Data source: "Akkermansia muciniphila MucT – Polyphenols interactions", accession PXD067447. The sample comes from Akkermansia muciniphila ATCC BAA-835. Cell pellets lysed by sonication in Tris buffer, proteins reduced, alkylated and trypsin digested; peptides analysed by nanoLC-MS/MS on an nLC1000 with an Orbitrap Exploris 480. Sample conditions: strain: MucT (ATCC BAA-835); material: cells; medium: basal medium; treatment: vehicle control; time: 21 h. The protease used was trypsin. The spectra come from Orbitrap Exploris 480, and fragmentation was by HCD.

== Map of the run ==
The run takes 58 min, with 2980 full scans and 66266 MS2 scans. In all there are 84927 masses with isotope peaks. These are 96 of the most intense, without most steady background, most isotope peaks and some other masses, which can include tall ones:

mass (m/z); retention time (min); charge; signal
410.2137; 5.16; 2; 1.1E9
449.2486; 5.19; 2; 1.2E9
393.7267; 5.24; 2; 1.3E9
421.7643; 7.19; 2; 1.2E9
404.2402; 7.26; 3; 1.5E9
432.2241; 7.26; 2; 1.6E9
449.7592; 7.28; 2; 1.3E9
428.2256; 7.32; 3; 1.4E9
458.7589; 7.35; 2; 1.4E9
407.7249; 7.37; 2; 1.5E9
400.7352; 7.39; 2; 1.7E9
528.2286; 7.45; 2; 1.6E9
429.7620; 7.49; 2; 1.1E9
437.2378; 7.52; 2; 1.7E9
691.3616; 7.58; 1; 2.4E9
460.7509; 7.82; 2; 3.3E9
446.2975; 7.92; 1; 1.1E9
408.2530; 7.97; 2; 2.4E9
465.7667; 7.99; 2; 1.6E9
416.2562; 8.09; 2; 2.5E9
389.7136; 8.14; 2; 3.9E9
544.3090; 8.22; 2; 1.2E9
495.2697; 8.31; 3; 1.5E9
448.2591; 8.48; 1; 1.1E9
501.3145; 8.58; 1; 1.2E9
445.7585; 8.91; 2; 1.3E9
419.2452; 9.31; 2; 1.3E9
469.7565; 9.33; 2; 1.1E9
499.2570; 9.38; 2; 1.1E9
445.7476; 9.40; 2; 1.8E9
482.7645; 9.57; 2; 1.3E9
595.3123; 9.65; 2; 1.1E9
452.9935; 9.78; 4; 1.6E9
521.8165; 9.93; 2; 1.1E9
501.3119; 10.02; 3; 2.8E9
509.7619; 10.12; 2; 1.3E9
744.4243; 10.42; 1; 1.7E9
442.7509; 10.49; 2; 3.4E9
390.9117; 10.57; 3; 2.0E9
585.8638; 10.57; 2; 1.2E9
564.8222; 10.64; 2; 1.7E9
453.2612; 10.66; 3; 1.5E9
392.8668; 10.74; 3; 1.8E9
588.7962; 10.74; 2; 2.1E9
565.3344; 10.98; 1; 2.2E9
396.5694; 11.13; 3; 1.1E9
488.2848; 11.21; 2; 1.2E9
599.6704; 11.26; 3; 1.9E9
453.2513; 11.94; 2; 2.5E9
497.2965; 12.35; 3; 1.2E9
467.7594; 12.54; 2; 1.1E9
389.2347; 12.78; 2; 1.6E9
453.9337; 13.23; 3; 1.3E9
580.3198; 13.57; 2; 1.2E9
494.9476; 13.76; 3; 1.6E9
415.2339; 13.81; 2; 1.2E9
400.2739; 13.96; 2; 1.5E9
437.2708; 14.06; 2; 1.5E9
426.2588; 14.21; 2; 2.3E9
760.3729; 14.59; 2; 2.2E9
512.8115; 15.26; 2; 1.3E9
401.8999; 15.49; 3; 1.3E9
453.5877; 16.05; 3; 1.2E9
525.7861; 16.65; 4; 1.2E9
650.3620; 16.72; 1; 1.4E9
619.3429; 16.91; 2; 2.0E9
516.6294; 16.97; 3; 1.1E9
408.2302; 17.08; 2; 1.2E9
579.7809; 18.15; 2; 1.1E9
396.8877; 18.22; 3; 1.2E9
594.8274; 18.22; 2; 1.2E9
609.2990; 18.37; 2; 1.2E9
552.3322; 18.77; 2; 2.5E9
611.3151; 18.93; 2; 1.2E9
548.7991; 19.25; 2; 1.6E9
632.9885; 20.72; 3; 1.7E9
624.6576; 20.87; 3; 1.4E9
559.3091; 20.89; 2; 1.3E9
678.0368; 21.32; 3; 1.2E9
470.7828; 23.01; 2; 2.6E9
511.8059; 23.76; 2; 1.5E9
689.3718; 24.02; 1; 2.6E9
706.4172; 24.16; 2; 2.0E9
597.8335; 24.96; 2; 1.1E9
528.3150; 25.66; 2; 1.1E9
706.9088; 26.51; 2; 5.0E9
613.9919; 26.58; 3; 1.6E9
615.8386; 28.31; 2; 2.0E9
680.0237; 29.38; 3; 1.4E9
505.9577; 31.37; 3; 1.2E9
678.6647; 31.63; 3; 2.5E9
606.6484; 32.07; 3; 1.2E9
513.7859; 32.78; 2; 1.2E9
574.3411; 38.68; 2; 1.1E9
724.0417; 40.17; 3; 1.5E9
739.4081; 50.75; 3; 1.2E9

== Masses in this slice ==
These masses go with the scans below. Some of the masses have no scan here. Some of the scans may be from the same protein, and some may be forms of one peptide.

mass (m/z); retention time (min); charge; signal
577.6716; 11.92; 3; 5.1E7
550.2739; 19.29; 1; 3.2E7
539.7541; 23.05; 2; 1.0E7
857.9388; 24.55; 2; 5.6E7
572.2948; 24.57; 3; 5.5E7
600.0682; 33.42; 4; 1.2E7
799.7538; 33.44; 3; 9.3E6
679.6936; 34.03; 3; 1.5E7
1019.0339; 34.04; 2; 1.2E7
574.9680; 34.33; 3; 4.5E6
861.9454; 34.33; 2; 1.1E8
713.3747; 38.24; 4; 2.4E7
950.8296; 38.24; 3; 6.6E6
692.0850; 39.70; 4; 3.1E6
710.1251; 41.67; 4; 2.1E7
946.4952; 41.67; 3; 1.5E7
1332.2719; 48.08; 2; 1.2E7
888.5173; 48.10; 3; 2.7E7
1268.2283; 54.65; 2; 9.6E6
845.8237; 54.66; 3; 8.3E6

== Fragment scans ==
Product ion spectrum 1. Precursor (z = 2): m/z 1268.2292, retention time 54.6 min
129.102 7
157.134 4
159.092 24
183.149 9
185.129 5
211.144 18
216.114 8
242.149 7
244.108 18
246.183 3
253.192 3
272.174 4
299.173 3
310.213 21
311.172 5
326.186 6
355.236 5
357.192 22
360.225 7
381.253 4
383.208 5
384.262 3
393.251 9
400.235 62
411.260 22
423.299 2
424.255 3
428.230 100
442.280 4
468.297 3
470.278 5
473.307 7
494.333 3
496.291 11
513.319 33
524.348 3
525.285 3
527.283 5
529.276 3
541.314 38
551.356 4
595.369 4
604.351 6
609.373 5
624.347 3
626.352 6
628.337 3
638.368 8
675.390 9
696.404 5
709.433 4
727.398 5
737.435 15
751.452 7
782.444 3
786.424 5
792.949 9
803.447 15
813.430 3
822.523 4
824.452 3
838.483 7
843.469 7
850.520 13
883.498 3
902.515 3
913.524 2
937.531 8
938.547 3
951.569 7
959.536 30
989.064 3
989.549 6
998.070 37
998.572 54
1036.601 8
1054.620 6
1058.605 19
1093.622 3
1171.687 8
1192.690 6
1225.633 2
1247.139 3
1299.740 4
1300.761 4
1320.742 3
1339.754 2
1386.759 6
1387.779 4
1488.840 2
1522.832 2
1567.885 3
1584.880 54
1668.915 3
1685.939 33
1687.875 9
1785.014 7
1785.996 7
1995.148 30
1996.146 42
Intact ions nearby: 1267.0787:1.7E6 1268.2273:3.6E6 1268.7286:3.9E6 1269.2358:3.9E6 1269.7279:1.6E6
ID: ALGWIPLVTPTSQIVGVQAMLNVK
Confidence in the match: almost certain
From: Methylmalonyl-CoA carboxytransferase (Amuc_2034, B2UP73)
Marked peaks:
b4: 428.230
a4: 400.235
y15: 1584.880
y19++ isotope: 998.572
y19 isotope: 1996.146
b5: 541.314
y19++: 998.070
y16: 1685.939
a5: 513.319
y9: 959.536
y19: 1995.148
imm W: 159.092
int(LGW): 357.192
int(PLVT): 411.260
int(PLV): 310.213
y10: 1058.605
int(IP): 211.144
int(GW): 244.108
y7: 803.447
b8: 850.520
y15++: 792.949
y6: 675.390
int(IP-CO): 183.149
b6: 638.368
y11: 1171.687
int(GW-CO): 216.114
b9: 951.569
b7: 751.452
y3: 360.225
y1-H2O: 129.102
y17: 1785.014
y16++: 843.469
b3: 242.149
y4: 473.307
y20++: 1054.620
int(PTSQIV): 626.352
y5: 604.351
y19-NH3++: 989.549
int(LGWI): 470.278
int(PTSQI): 527.283
y7-NH3: 786.424
b2: 185.129
a8: 822.523
a2: 157.134
y12: 1299.740
y8: 902.515
int(VQA): 299.173
y2: 246.183
y19-H2O++: 989.064
y16-NH3: 1668.915
int(IPLV): 423.299

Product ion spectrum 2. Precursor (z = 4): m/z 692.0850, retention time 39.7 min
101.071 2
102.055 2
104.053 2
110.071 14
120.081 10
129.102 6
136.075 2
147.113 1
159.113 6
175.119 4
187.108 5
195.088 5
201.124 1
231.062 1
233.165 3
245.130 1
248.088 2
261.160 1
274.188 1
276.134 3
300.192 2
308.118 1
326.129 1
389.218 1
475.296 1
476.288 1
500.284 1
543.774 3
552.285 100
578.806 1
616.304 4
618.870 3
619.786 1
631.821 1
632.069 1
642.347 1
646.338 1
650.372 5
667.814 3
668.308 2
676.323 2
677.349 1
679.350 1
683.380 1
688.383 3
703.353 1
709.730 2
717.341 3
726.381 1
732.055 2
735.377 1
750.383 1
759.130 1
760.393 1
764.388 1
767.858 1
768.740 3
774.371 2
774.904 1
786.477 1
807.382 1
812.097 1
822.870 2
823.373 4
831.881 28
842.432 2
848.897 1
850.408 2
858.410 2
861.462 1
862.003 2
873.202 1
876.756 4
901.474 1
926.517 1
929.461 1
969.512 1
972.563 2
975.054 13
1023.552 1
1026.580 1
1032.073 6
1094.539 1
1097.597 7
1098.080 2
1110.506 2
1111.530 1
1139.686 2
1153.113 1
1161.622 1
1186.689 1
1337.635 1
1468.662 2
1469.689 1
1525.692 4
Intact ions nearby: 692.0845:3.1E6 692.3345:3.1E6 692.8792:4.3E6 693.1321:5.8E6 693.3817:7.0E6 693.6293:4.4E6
ID: HGMNIFRIFDCVNDPRNMETSIR
Confidence in the match: almost certain
From: Methylmalonyl-CoA carboxytransferase (Amuc_2034, B2UP73)
Marked peaks:
y9++: 552.285
b14++: 831.881
imm H: 110.071
imm F: 120.081
b2: 195.088
y22+++: 876.756
b14-NH3++: 823.373
b10++: 616.304
y1: 175.119
y9-NH3++: 543.774
int(IF-CO): 233.165
b11++: 667.814
b12++: 717.341
b13++: 774.371
imm M: 104.053
b14-H2O++: 822.870
imm E: 102.055
y7: 850.408
y4: 476.288
b3: 326.129
int(SI): 201.124
int(IF): 261.160
b3-H2O: 308.118
b8: 969.512
y13++: 767.858

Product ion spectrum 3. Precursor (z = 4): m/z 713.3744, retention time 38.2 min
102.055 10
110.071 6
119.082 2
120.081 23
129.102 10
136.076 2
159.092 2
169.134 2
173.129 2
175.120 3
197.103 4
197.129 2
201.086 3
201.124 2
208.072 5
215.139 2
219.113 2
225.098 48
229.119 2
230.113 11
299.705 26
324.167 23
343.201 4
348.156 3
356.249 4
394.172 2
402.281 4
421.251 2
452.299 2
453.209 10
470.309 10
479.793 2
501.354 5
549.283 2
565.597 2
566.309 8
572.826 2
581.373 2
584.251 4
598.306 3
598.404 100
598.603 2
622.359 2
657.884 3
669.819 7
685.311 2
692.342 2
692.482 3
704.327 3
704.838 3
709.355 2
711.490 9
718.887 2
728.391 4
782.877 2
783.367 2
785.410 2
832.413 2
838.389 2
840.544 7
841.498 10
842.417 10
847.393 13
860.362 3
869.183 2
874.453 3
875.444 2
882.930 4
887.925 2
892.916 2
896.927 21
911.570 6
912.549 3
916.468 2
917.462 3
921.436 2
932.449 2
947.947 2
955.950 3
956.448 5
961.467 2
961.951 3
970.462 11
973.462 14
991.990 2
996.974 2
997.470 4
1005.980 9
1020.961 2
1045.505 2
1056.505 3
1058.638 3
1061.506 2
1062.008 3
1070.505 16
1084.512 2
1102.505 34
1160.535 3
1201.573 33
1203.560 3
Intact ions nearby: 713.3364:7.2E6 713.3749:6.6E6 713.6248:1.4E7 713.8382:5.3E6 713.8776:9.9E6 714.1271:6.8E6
ID: TQLKEQGMEDKFEEVFAEIPVVRK
Confidence in the match: almost certain
From: Methylmalonyl-CoA carboxytransferase (Amuc_2034, B2UP73)
Marked peaks:
y5: 598.404
y5++: 299.705
imm F: 120.081
b15++: 896.927
b18++: 1070.505
b14++: 847.393
b16++: 970.462
b2: 230.113
imm E: 102.055
y1-H2O: 129.102
y6: 711.490
b17++: 1005.980
y7: 840.544
y8: 911.570
y4: 501.354
y6++: 356.249
b6: 728.391
b3: 343.201
b17-NH3++: 997.470
y3: 402.281
int(AE): 201.086
b16-NH3++: 961.951
y22+++: 874.453
int(FAE): 348.156
b10: 1160.535
b18-H2O++ isotope: 1062.008
y9: 1058.638
b15-H2O++: 887.925
b17-H2O++: 996.974
b8: 916.468
b13++: 782.877
int(FA): 219.113
b9: 1045.505
int(PV): 197.129
b7: 785.410
b14-H2O++: 838.389
y5-NH3: 581.373
b18-H2O++: 1061.506
b12-H2O++: 709.355
int(EV-CO): 201.124
b16-H2O++: 961.467
int(PV-CO): 169.134
int(EV): 229.119
int(PVVR): 452.299
Probable second peptide in the scan: SHVEMEFPFFR, charge 2, m/z 713.34; its peaks: y1 175.120, b2 225.098, b3 324.167, b4 453.209, y4 566.309, b5 584.251, y6 842.417, b7 860.362, y7 973.462, y8 1102.505, y9 1201.573

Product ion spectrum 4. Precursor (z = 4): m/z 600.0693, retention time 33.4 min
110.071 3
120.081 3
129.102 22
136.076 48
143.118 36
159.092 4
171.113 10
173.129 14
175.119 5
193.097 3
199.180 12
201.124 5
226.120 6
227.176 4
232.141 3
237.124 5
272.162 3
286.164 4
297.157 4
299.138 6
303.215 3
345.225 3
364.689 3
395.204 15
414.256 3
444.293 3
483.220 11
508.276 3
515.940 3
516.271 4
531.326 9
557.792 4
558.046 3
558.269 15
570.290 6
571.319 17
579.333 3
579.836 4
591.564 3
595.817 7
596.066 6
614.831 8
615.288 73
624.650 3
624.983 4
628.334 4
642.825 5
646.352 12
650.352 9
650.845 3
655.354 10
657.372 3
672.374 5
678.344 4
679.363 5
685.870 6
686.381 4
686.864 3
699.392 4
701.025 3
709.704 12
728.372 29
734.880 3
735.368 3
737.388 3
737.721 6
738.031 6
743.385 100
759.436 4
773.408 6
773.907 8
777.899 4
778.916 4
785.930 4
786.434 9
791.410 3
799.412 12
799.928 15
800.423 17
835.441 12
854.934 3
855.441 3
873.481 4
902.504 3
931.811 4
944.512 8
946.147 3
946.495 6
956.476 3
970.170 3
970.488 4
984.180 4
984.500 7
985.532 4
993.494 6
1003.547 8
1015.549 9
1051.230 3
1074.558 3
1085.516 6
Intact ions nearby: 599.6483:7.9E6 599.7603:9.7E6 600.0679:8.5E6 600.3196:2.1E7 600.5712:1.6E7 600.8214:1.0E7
ID: FGRWKNITPQAADIALGYYGR
Confidence in the match: almost certain
From: Methylmalonyl-CoA carboxytransferase (Amuc_2034, B2UP73)
Marked peaks:
b13++: 743.385
y5: 615.288
imm Y: 136.076
int(LG-CO): 143.118
y6: 728.372
b14++ isotope: 800.423
y4: 558.269
y3: 395.204
b14++: 799.928
y7: 799.412
b15++: 835.441
int(PQAAD): 483.220
int(LG): 171.113
b11++: 650.352
b8: 1003.547
b10++: 614.831
p-NH3++++: 595.817
p-NH3++++ isotope: 596.066
int(PQ): 226.120
b12++: 685.870
y1: 175.119
b8-H2O: 985.532
imm W: 159.092
int(PQA): 297.157
imm F: 120.081
b14-NH3++: 791.410
b13-NH3++: 734.880
y6++: 364.689
b19-H2O++: 1074.558
b7: 902.504
y2: 232.141

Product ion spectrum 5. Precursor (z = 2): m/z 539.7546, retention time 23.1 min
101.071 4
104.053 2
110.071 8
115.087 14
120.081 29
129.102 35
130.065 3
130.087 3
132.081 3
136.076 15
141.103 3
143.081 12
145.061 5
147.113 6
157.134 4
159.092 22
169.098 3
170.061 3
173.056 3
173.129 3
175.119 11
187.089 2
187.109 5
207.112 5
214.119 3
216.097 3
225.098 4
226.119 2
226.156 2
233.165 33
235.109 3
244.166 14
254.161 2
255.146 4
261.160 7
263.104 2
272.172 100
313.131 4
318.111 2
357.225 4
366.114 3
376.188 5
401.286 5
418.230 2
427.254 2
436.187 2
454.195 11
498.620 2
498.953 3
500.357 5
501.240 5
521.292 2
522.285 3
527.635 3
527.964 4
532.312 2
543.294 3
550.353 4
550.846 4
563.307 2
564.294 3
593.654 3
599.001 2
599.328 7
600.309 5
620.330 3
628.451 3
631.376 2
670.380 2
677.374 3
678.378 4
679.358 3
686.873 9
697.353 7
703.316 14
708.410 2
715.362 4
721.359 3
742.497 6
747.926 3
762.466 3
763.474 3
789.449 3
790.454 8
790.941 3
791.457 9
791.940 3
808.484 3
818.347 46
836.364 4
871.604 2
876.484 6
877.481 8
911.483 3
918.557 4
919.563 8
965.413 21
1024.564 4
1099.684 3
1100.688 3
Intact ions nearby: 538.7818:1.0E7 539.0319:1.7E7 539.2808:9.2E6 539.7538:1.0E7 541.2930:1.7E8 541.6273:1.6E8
ID: IFDCVNDPR
Confidence in the match: almost certain
From: Methylmalonyl-CoA carboxytransferase (Amuc_2034, B2UP73)
Marked peaks:
y2: 272.172
y7: 818.347
a2: 233.165
imm F: 120.081
y8: 965.413
y6: 703.316
y1: 175.119
b2: 261.160
y5: 600.309
b3: 376.188
y4: 501.240
y2-NH3: 255.146
int(FD-CO): 235.109
int(FDC): 366.114
int(VN): 214.119
int(FD): 263.104
int(DCV): 318.111
y2-H2O: 254.161
Probable second peptide in the scan: RYPFLLKPGPSDPK, charge 3, m/z 538.97; its peaks: y1 147.113, y2 244.166, b4 564.294, b5 677.374, y7 697.353, b7 918.557

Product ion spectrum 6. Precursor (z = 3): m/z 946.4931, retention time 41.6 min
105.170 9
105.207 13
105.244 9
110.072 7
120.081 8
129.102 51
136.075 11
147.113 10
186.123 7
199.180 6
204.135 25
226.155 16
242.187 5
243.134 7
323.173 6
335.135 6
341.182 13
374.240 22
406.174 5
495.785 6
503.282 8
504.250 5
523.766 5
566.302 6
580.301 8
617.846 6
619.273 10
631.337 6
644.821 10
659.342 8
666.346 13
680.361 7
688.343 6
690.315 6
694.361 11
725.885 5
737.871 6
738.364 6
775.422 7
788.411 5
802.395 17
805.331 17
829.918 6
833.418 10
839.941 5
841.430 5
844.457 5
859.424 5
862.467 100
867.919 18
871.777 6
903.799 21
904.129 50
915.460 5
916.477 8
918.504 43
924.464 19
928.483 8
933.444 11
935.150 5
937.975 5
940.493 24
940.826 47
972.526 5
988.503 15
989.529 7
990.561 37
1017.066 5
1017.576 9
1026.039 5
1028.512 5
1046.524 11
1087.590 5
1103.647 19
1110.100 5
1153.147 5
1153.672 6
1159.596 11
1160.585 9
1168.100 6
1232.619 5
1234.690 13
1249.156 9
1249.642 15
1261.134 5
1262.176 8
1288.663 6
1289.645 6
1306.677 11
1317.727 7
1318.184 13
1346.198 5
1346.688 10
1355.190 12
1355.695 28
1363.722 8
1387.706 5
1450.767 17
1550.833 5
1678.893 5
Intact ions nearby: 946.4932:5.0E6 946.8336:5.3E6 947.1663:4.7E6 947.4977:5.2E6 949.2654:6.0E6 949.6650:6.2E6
ID: KPDYDADKLIEVSEMLKPVYEGLGK
Confidence in the match: almost certain
From: Methylmalonyl-CoA carboxytransferase (Amuc_2034, B2UP73)
Marked peaks:
y8: 862.467
y1-H2O: 129.102
y24+++ isotope: 904.129
p-NH3+++: 940.826
y9: 990.561
y24++ isotope: 1355.695
y2: 204.135
p-H2O+++: 940.493
y4: 374.240
y24+++: 903.799
y10: 1103.647
b16++: 924.464
b15++: 867.919
b7: 805.331
y13: 1450.767
b14++: 802.395
b2: 226.155
b17++: 988.503
b3: 341.182
y11: 1234.690
y6: 666.346
y24++: 1355.190
imm Y: 136.075
y23++: 1306.677
b9: 1046.524
b8: 933.444
b10: 1159.596
b12++: 694.361
y12-NH3: 1346.688
b5: 619.273
b11++: 644.821
y1: 147.113
y22++: 1249.156
y18++ isotope: 1017.576
y12: 1363.722
b10++: 580.301
int(PVYEGL): 659.342
y5: 503.282
y14++: 775.422
y2-H2O: 186.123
int(IE): 243.134
b11: 1288.663
b20++: 1168.100
b6: 690.315
b3-H2O: 323.173
y11++: 617.846
b13++: 737.871
y9++: 495.785
int(KL): 242.187
y20++: 1110.100
b21++: 1232.619
y18++: 1017.066
b9++: 523.766
y15++: 839.941
b12: 1387.706
y8-H2O: 844.457
b9-H2O: 1028.512
b16-H2O++: 915.460
b24++: 1346.198
b4: 504.250
b22++: 1261.134
y15: 1678.893
y13++: 725.885

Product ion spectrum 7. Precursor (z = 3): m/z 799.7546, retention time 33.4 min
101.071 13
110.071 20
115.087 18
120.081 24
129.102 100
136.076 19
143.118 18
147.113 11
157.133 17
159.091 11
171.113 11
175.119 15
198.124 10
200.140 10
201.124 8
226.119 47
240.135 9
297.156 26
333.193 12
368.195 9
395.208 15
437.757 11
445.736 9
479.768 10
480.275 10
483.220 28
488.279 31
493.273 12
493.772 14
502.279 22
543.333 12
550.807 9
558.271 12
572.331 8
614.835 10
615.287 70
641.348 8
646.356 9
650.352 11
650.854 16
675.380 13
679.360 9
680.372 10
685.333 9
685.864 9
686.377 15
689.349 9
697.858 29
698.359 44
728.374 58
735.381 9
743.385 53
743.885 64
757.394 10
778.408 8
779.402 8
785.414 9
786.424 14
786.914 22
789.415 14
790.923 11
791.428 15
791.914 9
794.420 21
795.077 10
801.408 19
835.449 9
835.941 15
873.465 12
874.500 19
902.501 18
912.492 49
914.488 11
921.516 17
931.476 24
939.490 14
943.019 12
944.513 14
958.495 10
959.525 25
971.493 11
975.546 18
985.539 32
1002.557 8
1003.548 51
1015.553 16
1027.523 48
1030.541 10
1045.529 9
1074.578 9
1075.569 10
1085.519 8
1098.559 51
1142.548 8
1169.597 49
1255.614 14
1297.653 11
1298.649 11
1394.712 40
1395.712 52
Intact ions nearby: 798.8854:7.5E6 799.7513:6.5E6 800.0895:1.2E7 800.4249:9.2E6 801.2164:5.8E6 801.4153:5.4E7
The same neutral mass as scan 4, in a different charge state and at about the same time. The peaks in common include that scan's b12++, b13++, b15++, y1, y3, y4, y5 and y6.
ID: FGRWKNITPQAADIALGYYGR
Confidence in the match: almost certain
From: Methylmalonyl-CoA carboxytransferase (Amuc_2034, B2UP73)
Marked peaks:
y5: 615.287
b13++ isotope: 743.885
y6: 728.374
b13++: 743.385
y13 isotope: 1395.712
b8: 1003.548
y10: 1098.559
y11: 1169.597
y8: 912.492
y9: 1027.523
int(PQ): 226.119
y13++ isotope: 698.359
y13: 1394.712
b8-H2O: 985.539
y13++: 697.858
int(PQAAD): 483.220
int(PQA): 297.156
imm F: 120.081
b8++: 502.279
imm Y: 136.076
b7: 902.501
int(LG-CO): 143.118
b11++ isotope: 650.854
y3: 395.208
b14-H2O++ isotope: 791.428
y1: 175.119
b6: 789.415
b8-NH3++: 493.772
imm Q: 101.071
b5: 675.380
y4: 558.271
b8-H2O++: 493.273
imm W: 159.091
y12 isotope: 1298.649
y12: 1297.653
int(LG): 171.113
b11++: 650.352
b14-H2O++: 790.923
b10++: 614.835
int(PQ-CO): 198.124
b12++: 685.864
b15++: 835.449
b9++: 550.807
y13-NH3++: 689.349
int(PQAA): 368.195
b11-H2O++: 641.348

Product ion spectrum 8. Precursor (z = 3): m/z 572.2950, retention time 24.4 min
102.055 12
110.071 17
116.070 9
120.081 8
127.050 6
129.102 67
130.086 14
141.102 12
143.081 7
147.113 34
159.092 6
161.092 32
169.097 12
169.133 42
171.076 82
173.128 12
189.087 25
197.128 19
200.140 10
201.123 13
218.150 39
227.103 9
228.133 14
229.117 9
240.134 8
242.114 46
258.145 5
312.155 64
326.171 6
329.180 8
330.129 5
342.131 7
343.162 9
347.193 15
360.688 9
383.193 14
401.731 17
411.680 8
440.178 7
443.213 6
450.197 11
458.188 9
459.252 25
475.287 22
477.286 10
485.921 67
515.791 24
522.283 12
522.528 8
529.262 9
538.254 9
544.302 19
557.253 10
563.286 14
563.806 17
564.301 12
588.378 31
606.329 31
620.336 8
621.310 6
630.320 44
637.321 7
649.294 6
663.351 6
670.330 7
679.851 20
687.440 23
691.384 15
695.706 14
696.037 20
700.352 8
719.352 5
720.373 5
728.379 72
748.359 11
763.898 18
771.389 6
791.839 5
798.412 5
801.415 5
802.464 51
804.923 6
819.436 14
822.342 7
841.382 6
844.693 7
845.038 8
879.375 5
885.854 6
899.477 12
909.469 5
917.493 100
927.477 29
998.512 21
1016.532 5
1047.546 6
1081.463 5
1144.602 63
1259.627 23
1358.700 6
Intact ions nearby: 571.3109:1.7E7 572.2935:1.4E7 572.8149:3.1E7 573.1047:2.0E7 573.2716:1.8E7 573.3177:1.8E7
ID: TSAPVDPEVQKLCAEK
Confidence in the match: almost certain
From: Methylmalonyl-CoA carboxytransferase (Amuc_2034, B2UP73)
Marked peaks:
b2-H2O: 171.076
y13++: 728.379
y1-H2O: 129.102
y13+++: 485.921
int(PVD): 312.155
y10: 1144.602
b3-H2O: 242.114
y11++: 630.320
y1: 147.113
a2: 161.092
b2: 189.087
y11: 1259.627
y12++: 679.851
y14++: 763.898
y10-H2O++: 563.806
y6: 691.384
y3: 347.193
y1-NH3: 130.086
int(APVD): 383.193
y7: 819.436
y5: 563.286
imm E: 102.055
y4: 450.197
int(PVDPE): 538.254
y3-H2O: 329.180
int(PVDPEV): 637.321
int(DPE): 342.131
y12: 1358.700
y11-H2O++: 621.310
y9: 1047.546
int(PEV): 326.171
y15-H2O++: 798.412
y2-H2O: 258.145
Probable second peptide in the scan: GGIDDVLKEAK, charge 2, m/z 572.81; its peaks: y2 218.150, b3 228.133, b4 343.162, b5 458.188, y4 475.287, b6 557.253, y6 687.440, y7 802.464, y8 917.493, b9 927.477, b10 998.512

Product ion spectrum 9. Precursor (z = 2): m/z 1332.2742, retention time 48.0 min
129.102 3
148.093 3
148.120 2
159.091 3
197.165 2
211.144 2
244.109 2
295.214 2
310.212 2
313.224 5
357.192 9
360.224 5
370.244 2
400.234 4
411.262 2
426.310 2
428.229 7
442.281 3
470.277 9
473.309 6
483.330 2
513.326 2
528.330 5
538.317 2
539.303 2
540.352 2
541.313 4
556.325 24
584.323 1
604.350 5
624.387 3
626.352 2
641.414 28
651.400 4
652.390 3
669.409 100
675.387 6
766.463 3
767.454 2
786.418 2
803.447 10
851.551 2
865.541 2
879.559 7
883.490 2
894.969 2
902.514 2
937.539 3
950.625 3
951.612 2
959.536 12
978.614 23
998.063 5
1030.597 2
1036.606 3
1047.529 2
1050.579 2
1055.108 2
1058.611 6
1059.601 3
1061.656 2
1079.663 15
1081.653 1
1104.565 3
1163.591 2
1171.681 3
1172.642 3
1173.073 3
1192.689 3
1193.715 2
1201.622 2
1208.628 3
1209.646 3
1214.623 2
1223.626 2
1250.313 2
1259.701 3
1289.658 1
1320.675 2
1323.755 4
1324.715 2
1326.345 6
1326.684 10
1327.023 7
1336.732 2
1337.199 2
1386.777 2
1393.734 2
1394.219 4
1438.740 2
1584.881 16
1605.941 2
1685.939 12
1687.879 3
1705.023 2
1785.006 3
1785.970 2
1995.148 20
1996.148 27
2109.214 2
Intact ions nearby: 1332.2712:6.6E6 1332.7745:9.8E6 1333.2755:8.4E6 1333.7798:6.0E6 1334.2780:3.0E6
Compared with scan 1, the neutral mass is about 128.09 Da heavier. Shared peaks include that scan's y9, y10, y11, y15, y16, y17, y19 and y19++. Moved by the same mass: scan 1's b2 to 313.224 (b3 here), b3 to 370.244 (b4 here), b4 to 556.325 (b5 here), b5 to 669.409 (b6 here), b6 to 766.463 (b7 here).
ID: KALGWIPLVTPTSQIVGVQAMLNVK
Confidence in the match: almost certain
From: Methylmalonyl-CoA carboxytransferase (Amuc_2034, B2UP73)
Marked peaks:
b6: 669.409
a6: 641.414
y19 isotope: 1996.148
b5: 556.325
b9: 978.614
y19: 1995.148
y15: 1584.881
b10: 1079.663
y9: 959.536
y16: 1685.939
y7: 803.447
int(LGW): 357.192
int(LGWI): 470.277
int(ALGW): 428.229
y10: 1058.611
y6: 675.387
y4: 473.309
a5: 528.330
y3: 360.224
y19++: 998.063
y5: 604.350
b3: 313.224
p-NH3++: 1323.755
b6-H2O: 651.400
b7: 766.463
y11: 1171.681
y1-H2O: 129.102
y17: 1785.006
a9: 950.625
y24-NH3++: 1259.701
imm W: 159.091
b20++: 1030.597
int(PLV): 310.212
int(GW): 244.109
b4: 370.244
y7-NH3: 786.418
int(PLVT): 411.262
int(IP): 211.144
b5-H2O: 538.317
b3-H2O: 295.214
b10-H2O: 1061.656
y13: 1386.777
b15: 1605.941
y8: 902.514
int(PTSQIV): 626.352
b5-NH3: 539.303

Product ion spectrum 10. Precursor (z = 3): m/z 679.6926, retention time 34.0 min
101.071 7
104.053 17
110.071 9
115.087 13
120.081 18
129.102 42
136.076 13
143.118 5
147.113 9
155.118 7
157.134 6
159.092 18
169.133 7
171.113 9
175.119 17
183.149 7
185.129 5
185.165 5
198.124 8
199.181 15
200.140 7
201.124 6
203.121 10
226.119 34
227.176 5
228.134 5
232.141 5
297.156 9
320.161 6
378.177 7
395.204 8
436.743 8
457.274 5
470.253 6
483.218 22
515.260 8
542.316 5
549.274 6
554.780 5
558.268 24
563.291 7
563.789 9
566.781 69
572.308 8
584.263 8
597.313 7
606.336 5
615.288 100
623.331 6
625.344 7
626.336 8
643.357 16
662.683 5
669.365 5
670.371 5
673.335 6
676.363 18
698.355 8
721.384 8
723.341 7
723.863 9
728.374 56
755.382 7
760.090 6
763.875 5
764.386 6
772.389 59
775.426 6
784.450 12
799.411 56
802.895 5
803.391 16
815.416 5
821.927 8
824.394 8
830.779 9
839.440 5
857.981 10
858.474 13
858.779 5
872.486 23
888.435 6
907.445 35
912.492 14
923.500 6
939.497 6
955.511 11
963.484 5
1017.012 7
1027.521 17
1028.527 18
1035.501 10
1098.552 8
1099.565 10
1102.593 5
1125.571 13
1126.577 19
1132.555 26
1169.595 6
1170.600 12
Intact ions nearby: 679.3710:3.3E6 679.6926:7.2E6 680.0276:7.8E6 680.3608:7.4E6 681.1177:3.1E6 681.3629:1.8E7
Against scan 7, the neutral mass is about 360.19 Da lighter. The peaks in common include scan 7's y3, y4, y5, y6, y8, y9, y10 and y11. Shifted by that mass, divided by the ion's charge: that scan's b8 to 643.357 (b5 here), b11++ to 470.253 (b8++ here), b13++ to 563.291 (b10++ here).
ID: WKNITPQAADIALGYYGR
Confidence in the match: almost certain
From: Methylmalonyl-CoA carboxytransferase (Amuc_2034, B2UP73)
Marked peaks:
y5: 615.288
y6: 728.374
y7: 799.411
y4: 558.268
int(PQAAD): 483.218
y9 isotope: 1028.527
imm W: 159.092
y9: 1027.521
y1: 175.119
b5: 643.357
y8: 912.492
imm Y: 136.076
b10: 1125.571
y10 isotope: 1099.565
b10++ isotope: 563.789
int(PQA): 297.156
y10: 1098.552
b5-NH3: 626.336
y3: 395.204
b15++: 821.927
b10++: 563.291
imm Q: 101.071
y3-NH3: 378.177
b5-H2O: 625.344
b8: 939.497
y11: 1169.595
b8++: 470.253
y2: 232.141
b10-NH3++: 554.780
int(KNIT): 457.274

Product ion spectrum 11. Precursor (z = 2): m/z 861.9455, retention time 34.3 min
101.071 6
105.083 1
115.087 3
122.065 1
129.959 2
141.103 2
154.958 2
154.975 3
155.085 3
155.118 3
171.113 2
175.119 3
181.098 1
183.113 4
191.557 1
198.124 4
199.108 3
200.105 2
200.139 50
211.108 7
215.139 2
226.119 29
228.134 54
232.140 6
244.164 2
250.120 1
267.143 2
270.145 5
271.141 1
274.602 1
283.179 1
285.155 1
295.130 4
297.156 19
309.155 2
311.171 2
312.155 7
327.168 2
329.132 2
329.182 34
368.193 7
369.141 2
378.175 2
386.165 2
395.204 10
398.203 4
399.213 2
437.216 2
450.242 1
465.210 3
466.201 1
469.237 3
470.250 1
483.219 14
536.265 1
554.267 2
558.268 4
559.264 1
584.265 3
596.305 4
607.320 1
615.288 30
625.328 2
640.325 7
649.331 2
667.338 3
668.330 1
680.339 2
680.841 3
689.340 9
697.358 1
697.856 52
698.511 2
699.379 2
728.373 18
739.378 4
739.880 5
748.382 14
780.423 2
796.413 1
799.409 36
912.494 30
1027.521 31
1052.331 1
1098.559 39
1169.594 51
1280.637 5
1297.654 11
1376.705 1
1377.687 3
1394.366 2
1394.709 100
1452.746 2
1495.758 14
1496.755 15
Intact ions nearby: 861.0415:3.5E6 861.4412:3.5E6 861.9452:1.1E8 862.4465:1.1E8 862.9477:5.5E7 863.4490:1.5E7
Compared with scan 10, the neutral mass is about 314.18 Da lighter. Recurring here: that scan's y4, y5, y6, y7, y8, y9, y10 and y11. Shifted by that mass: scan 10's b5 to 329.182 (b3 here), b8 to 625.328 (b6 here).
ID: NITPQAADIALGYYGR
Confidence in the match: almost certain
From: Methylmalonyl-CoA carboxytransferase (Amuc_2034, B2UP73)
Marked peaks:
y13: 1394.709
b2: 228.134
y13++: 697.856
y11: 1169.594
a2: 200.139
y10: 1098.559
y7: 799.409
b3: 329.182
y9: 1027.521
y8: 912.494
y5: 615.288
int(PQ): 226.119
int(PQA): 297.156
y6: 728.373
y14 isotope: 1496.755
y14: 1495.758
y14++: 748.382
int(PQAAD): 483.219
y12: 1297.654
y3: 395.204
y13-NH3++: 689.340
int(PQAA): 368.193
y12-H2O++: 640.325
b2-NH3: 211.108
b3-NH3: 312.155
y2: 232.140
imm Q: 101.071
y14-H2O++ isotope: 739.880
y12-NH3: 1280.637
y4: 558.268
int(PQ-CO): 198.124
int(TPQA): 398.203
y14-H2O++: 739.378
int(PQAADI): 596.305
y13-NH3: 1377.687
y1: 175.119
int(TP): 199.108
y12++: 649.331
int(LG): 171.113
b3-H2O: 311.171
y3-NH3: 378.175
int(IT): 215.139
int(QA): 200.105
b6: 625.328
int(TPQ): 327.168
int(TPQ-H2O): 309.155
int(QAAD): 386.165
b6-H2O: 607.320
int(QAA): 271.141
y15-NH3++: 796.413
int(TP-H2O): 181.098
y13-H2O: 1376.705

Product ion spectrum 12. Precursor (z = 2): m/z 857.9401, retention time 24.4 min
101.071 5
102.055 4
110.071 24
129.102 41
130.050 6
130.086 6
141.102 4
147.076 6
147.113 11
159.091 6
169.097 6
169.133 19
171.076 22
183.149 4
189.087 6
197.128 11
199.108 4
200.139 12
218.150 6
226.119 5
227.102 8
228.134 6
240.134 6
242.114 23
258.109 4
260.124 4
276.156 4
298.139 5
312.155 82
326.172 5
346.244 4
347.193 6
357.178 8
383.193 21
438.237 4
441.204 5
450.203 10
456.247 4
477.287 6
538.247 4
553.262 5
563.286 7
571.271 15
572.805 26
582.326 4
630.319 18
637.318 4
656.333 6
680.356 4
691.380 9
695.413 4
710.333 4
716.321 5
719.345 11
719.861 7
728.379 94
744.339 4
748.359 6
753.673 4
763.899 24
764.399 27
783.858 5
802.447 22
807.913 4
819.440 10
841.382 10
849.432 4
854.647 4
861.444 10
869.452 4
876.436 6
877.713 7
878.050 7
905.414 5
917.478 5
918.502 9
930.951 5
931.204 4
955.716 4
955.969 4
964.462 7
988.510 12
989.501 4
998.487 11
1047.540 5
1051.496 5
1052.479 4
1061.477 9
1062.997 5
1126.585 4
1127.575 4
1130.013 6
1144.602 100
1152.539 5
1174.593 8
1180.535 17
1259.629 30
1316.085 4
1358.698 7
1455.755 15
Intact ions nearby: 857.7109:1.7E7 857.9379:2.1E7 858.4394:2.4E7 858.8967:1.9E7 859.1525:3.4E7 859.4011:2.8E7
The same neutral mass as scan 8, at another charge and at about the same time. The peaks in common include that scan's y6, y7, y10, y11, y11++, y12, y13++ and y14++.
ID: TSAPVDPEVQKLCAEK
Confidence in the match: almost certain
From: Methylmalonyl-CoA carboxytransferase (Amuc_2034, B2UP73)
Marked peaks:
y10: 1144.602
y13++: 728.379
int(PVD): 312.155
y1-H2O: 129.102
y11: 1259.629
y14++ isotope: 764.399
y10++: 572.805
y14++: 763.899
b3-H2O: 242.114
b2-H2O: 171.076
int(APVD): 383.193
int(PV-CO): 169.133
y11++: 630.319
b6: 571.271
y13: 1455.755
int(VQ-CO): 200.139
int(PV): 197.128
y1: 147.113
y4: 450.203
y7: 819.440
y8: 918.502
y6: 691.380
b4: 357.178
int(PE): 227.102
y13-NH3++: 719.861
y5: 563.286
y12: 1358.698
b2: 189.087
int(AP): 169.097
int(VQ): 228.134
y3: 347.193
y1-NH3: 130.086
b6-H2O: 553.262
int(PEV): 326.172
imm Q: 101.071
imm E: 102.055
y2: 276.156
p-NH3++: 849.432
int(PE-CO): 199.108
b5-H2O: 438.237
b5: 456.247
int(PEVQKL): 695.413
y10-NH3: 1127.575
int(AP-CO): 141.102
int(PVDPEV): 637.318
b3: 260.124
y10-H2O: 1126.585
int(PEVQK): 582.326
int(PVDPE): 538.247
Probable second peptide in the scan: VEDRTFICSEKEEDAGPTNHWADPVEMKAK, charge 4, m/z 858.90; its peaks: y2 218.150, y3 346.244, y4 477.287, b6 748.359, y7 802.447, b7 861.444, y8 917.478, b8 964.462, y9 988.510, y10 1174.593, b10 1180.535

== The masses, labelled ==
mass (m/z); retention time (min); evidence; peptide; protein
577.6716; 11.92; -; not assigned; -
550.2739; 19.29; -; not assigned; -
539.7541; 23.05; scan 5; IFDCVNDPR; Methylmalonyl-CoA carboxytransferase (B2UP73)
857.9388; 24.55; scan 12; TSAPVDPEVQKLCAEK; Methylmalonyl-CoA carboxytransferase (B2UP73)
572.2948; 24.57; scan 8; TSAPVDPEVQKLCAEK; Methylmalonyl-CoA carboxytransferase (B2UP73)
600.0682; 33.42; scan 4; FGRWKNITPQAADIALGYYGR; Methylmalonyl-CoA carboxytransferase (B2UP73)
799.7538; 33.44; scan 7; FGRWKNITPQAADIALGYYGR; Methylmalonyl-CoA carboxytransferase (B2UP73)
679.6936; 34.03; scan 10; WKNITPQAADIALGYYGR; Methylmalonyl-CoA carboxytransferase (B2UP73)
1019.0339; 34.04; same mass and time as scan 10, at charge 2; WKNITPQAADIALGYYGR; Methylmalonyl-CoA carboxytransferase (B2UP73)
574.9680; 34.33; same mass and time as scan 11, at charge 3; NITPQAADIALGYYGR; Methylmalonyl-CoA carboxytransferase (B2UP73)
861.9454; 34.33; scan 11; NITPQAADIALGYYGR; Methylmalonyl-CoA carboxytransferase (B2UP73)
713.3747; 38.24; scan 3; TQLKEQGMEDKFEEVFAEIPVVRK; Methylmalonyl-CoA carboxytransferase (B2UP73)
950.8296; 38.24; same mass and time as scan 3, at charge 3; TQLKEQGMEDKFEEVFAEIPVVRK; Methylmalonyl-CoA carboxytransferase (B2UP73)
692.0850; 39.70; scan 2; HGMNIFRIFDCVNDPRNMETSIR; Methylmalonyl-CoA carboxytransferase (B2UP73)
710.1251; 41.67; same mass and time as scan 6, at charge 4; KPDYDADKLIEVSEMLKPVYEGLGK; Methylmalonyl-CoA carboxytransferase (B2UP73)
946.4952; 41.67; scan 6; KPDYDADKLIEVSEMLKPVYEGLGK; Methylmalonyl-CoA carboxytransferase (B2UP73)
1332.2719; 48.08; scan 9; KALGWIPLVTPTSQIVGVQAMLNVK; Methylmalonyl-CoA carboxytransferase (B2UP73)
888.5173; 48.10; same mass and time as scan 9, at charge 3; KALGWIPLVTPTSQIVGVQAMLNVK; Methylmalonyl-CoA carboxytransferase (B2UP73)
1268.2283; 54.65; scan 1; ALGWIPLVTPTSQIVGVQAMLNVK; Methylmalonyl-CoA carboxytransferase (B2UP73)
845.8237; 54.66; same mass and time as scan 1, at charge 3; ALGWIPLVTPTSQIVGVQAMLNVK; Methylmalonyl-CoA carboxytransferase (B2UP73)

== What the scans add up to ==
- Scans 1, 2, 3, 4, 5, 6, 7, 8, 9, 10, 11 and 12: 10 peptides of Methylmalonyl-CoA carboxytransferase (Amuc_2034, B2UP73). These scans cover residues 108-130, 255-279 and 307-391 of its 507 residues.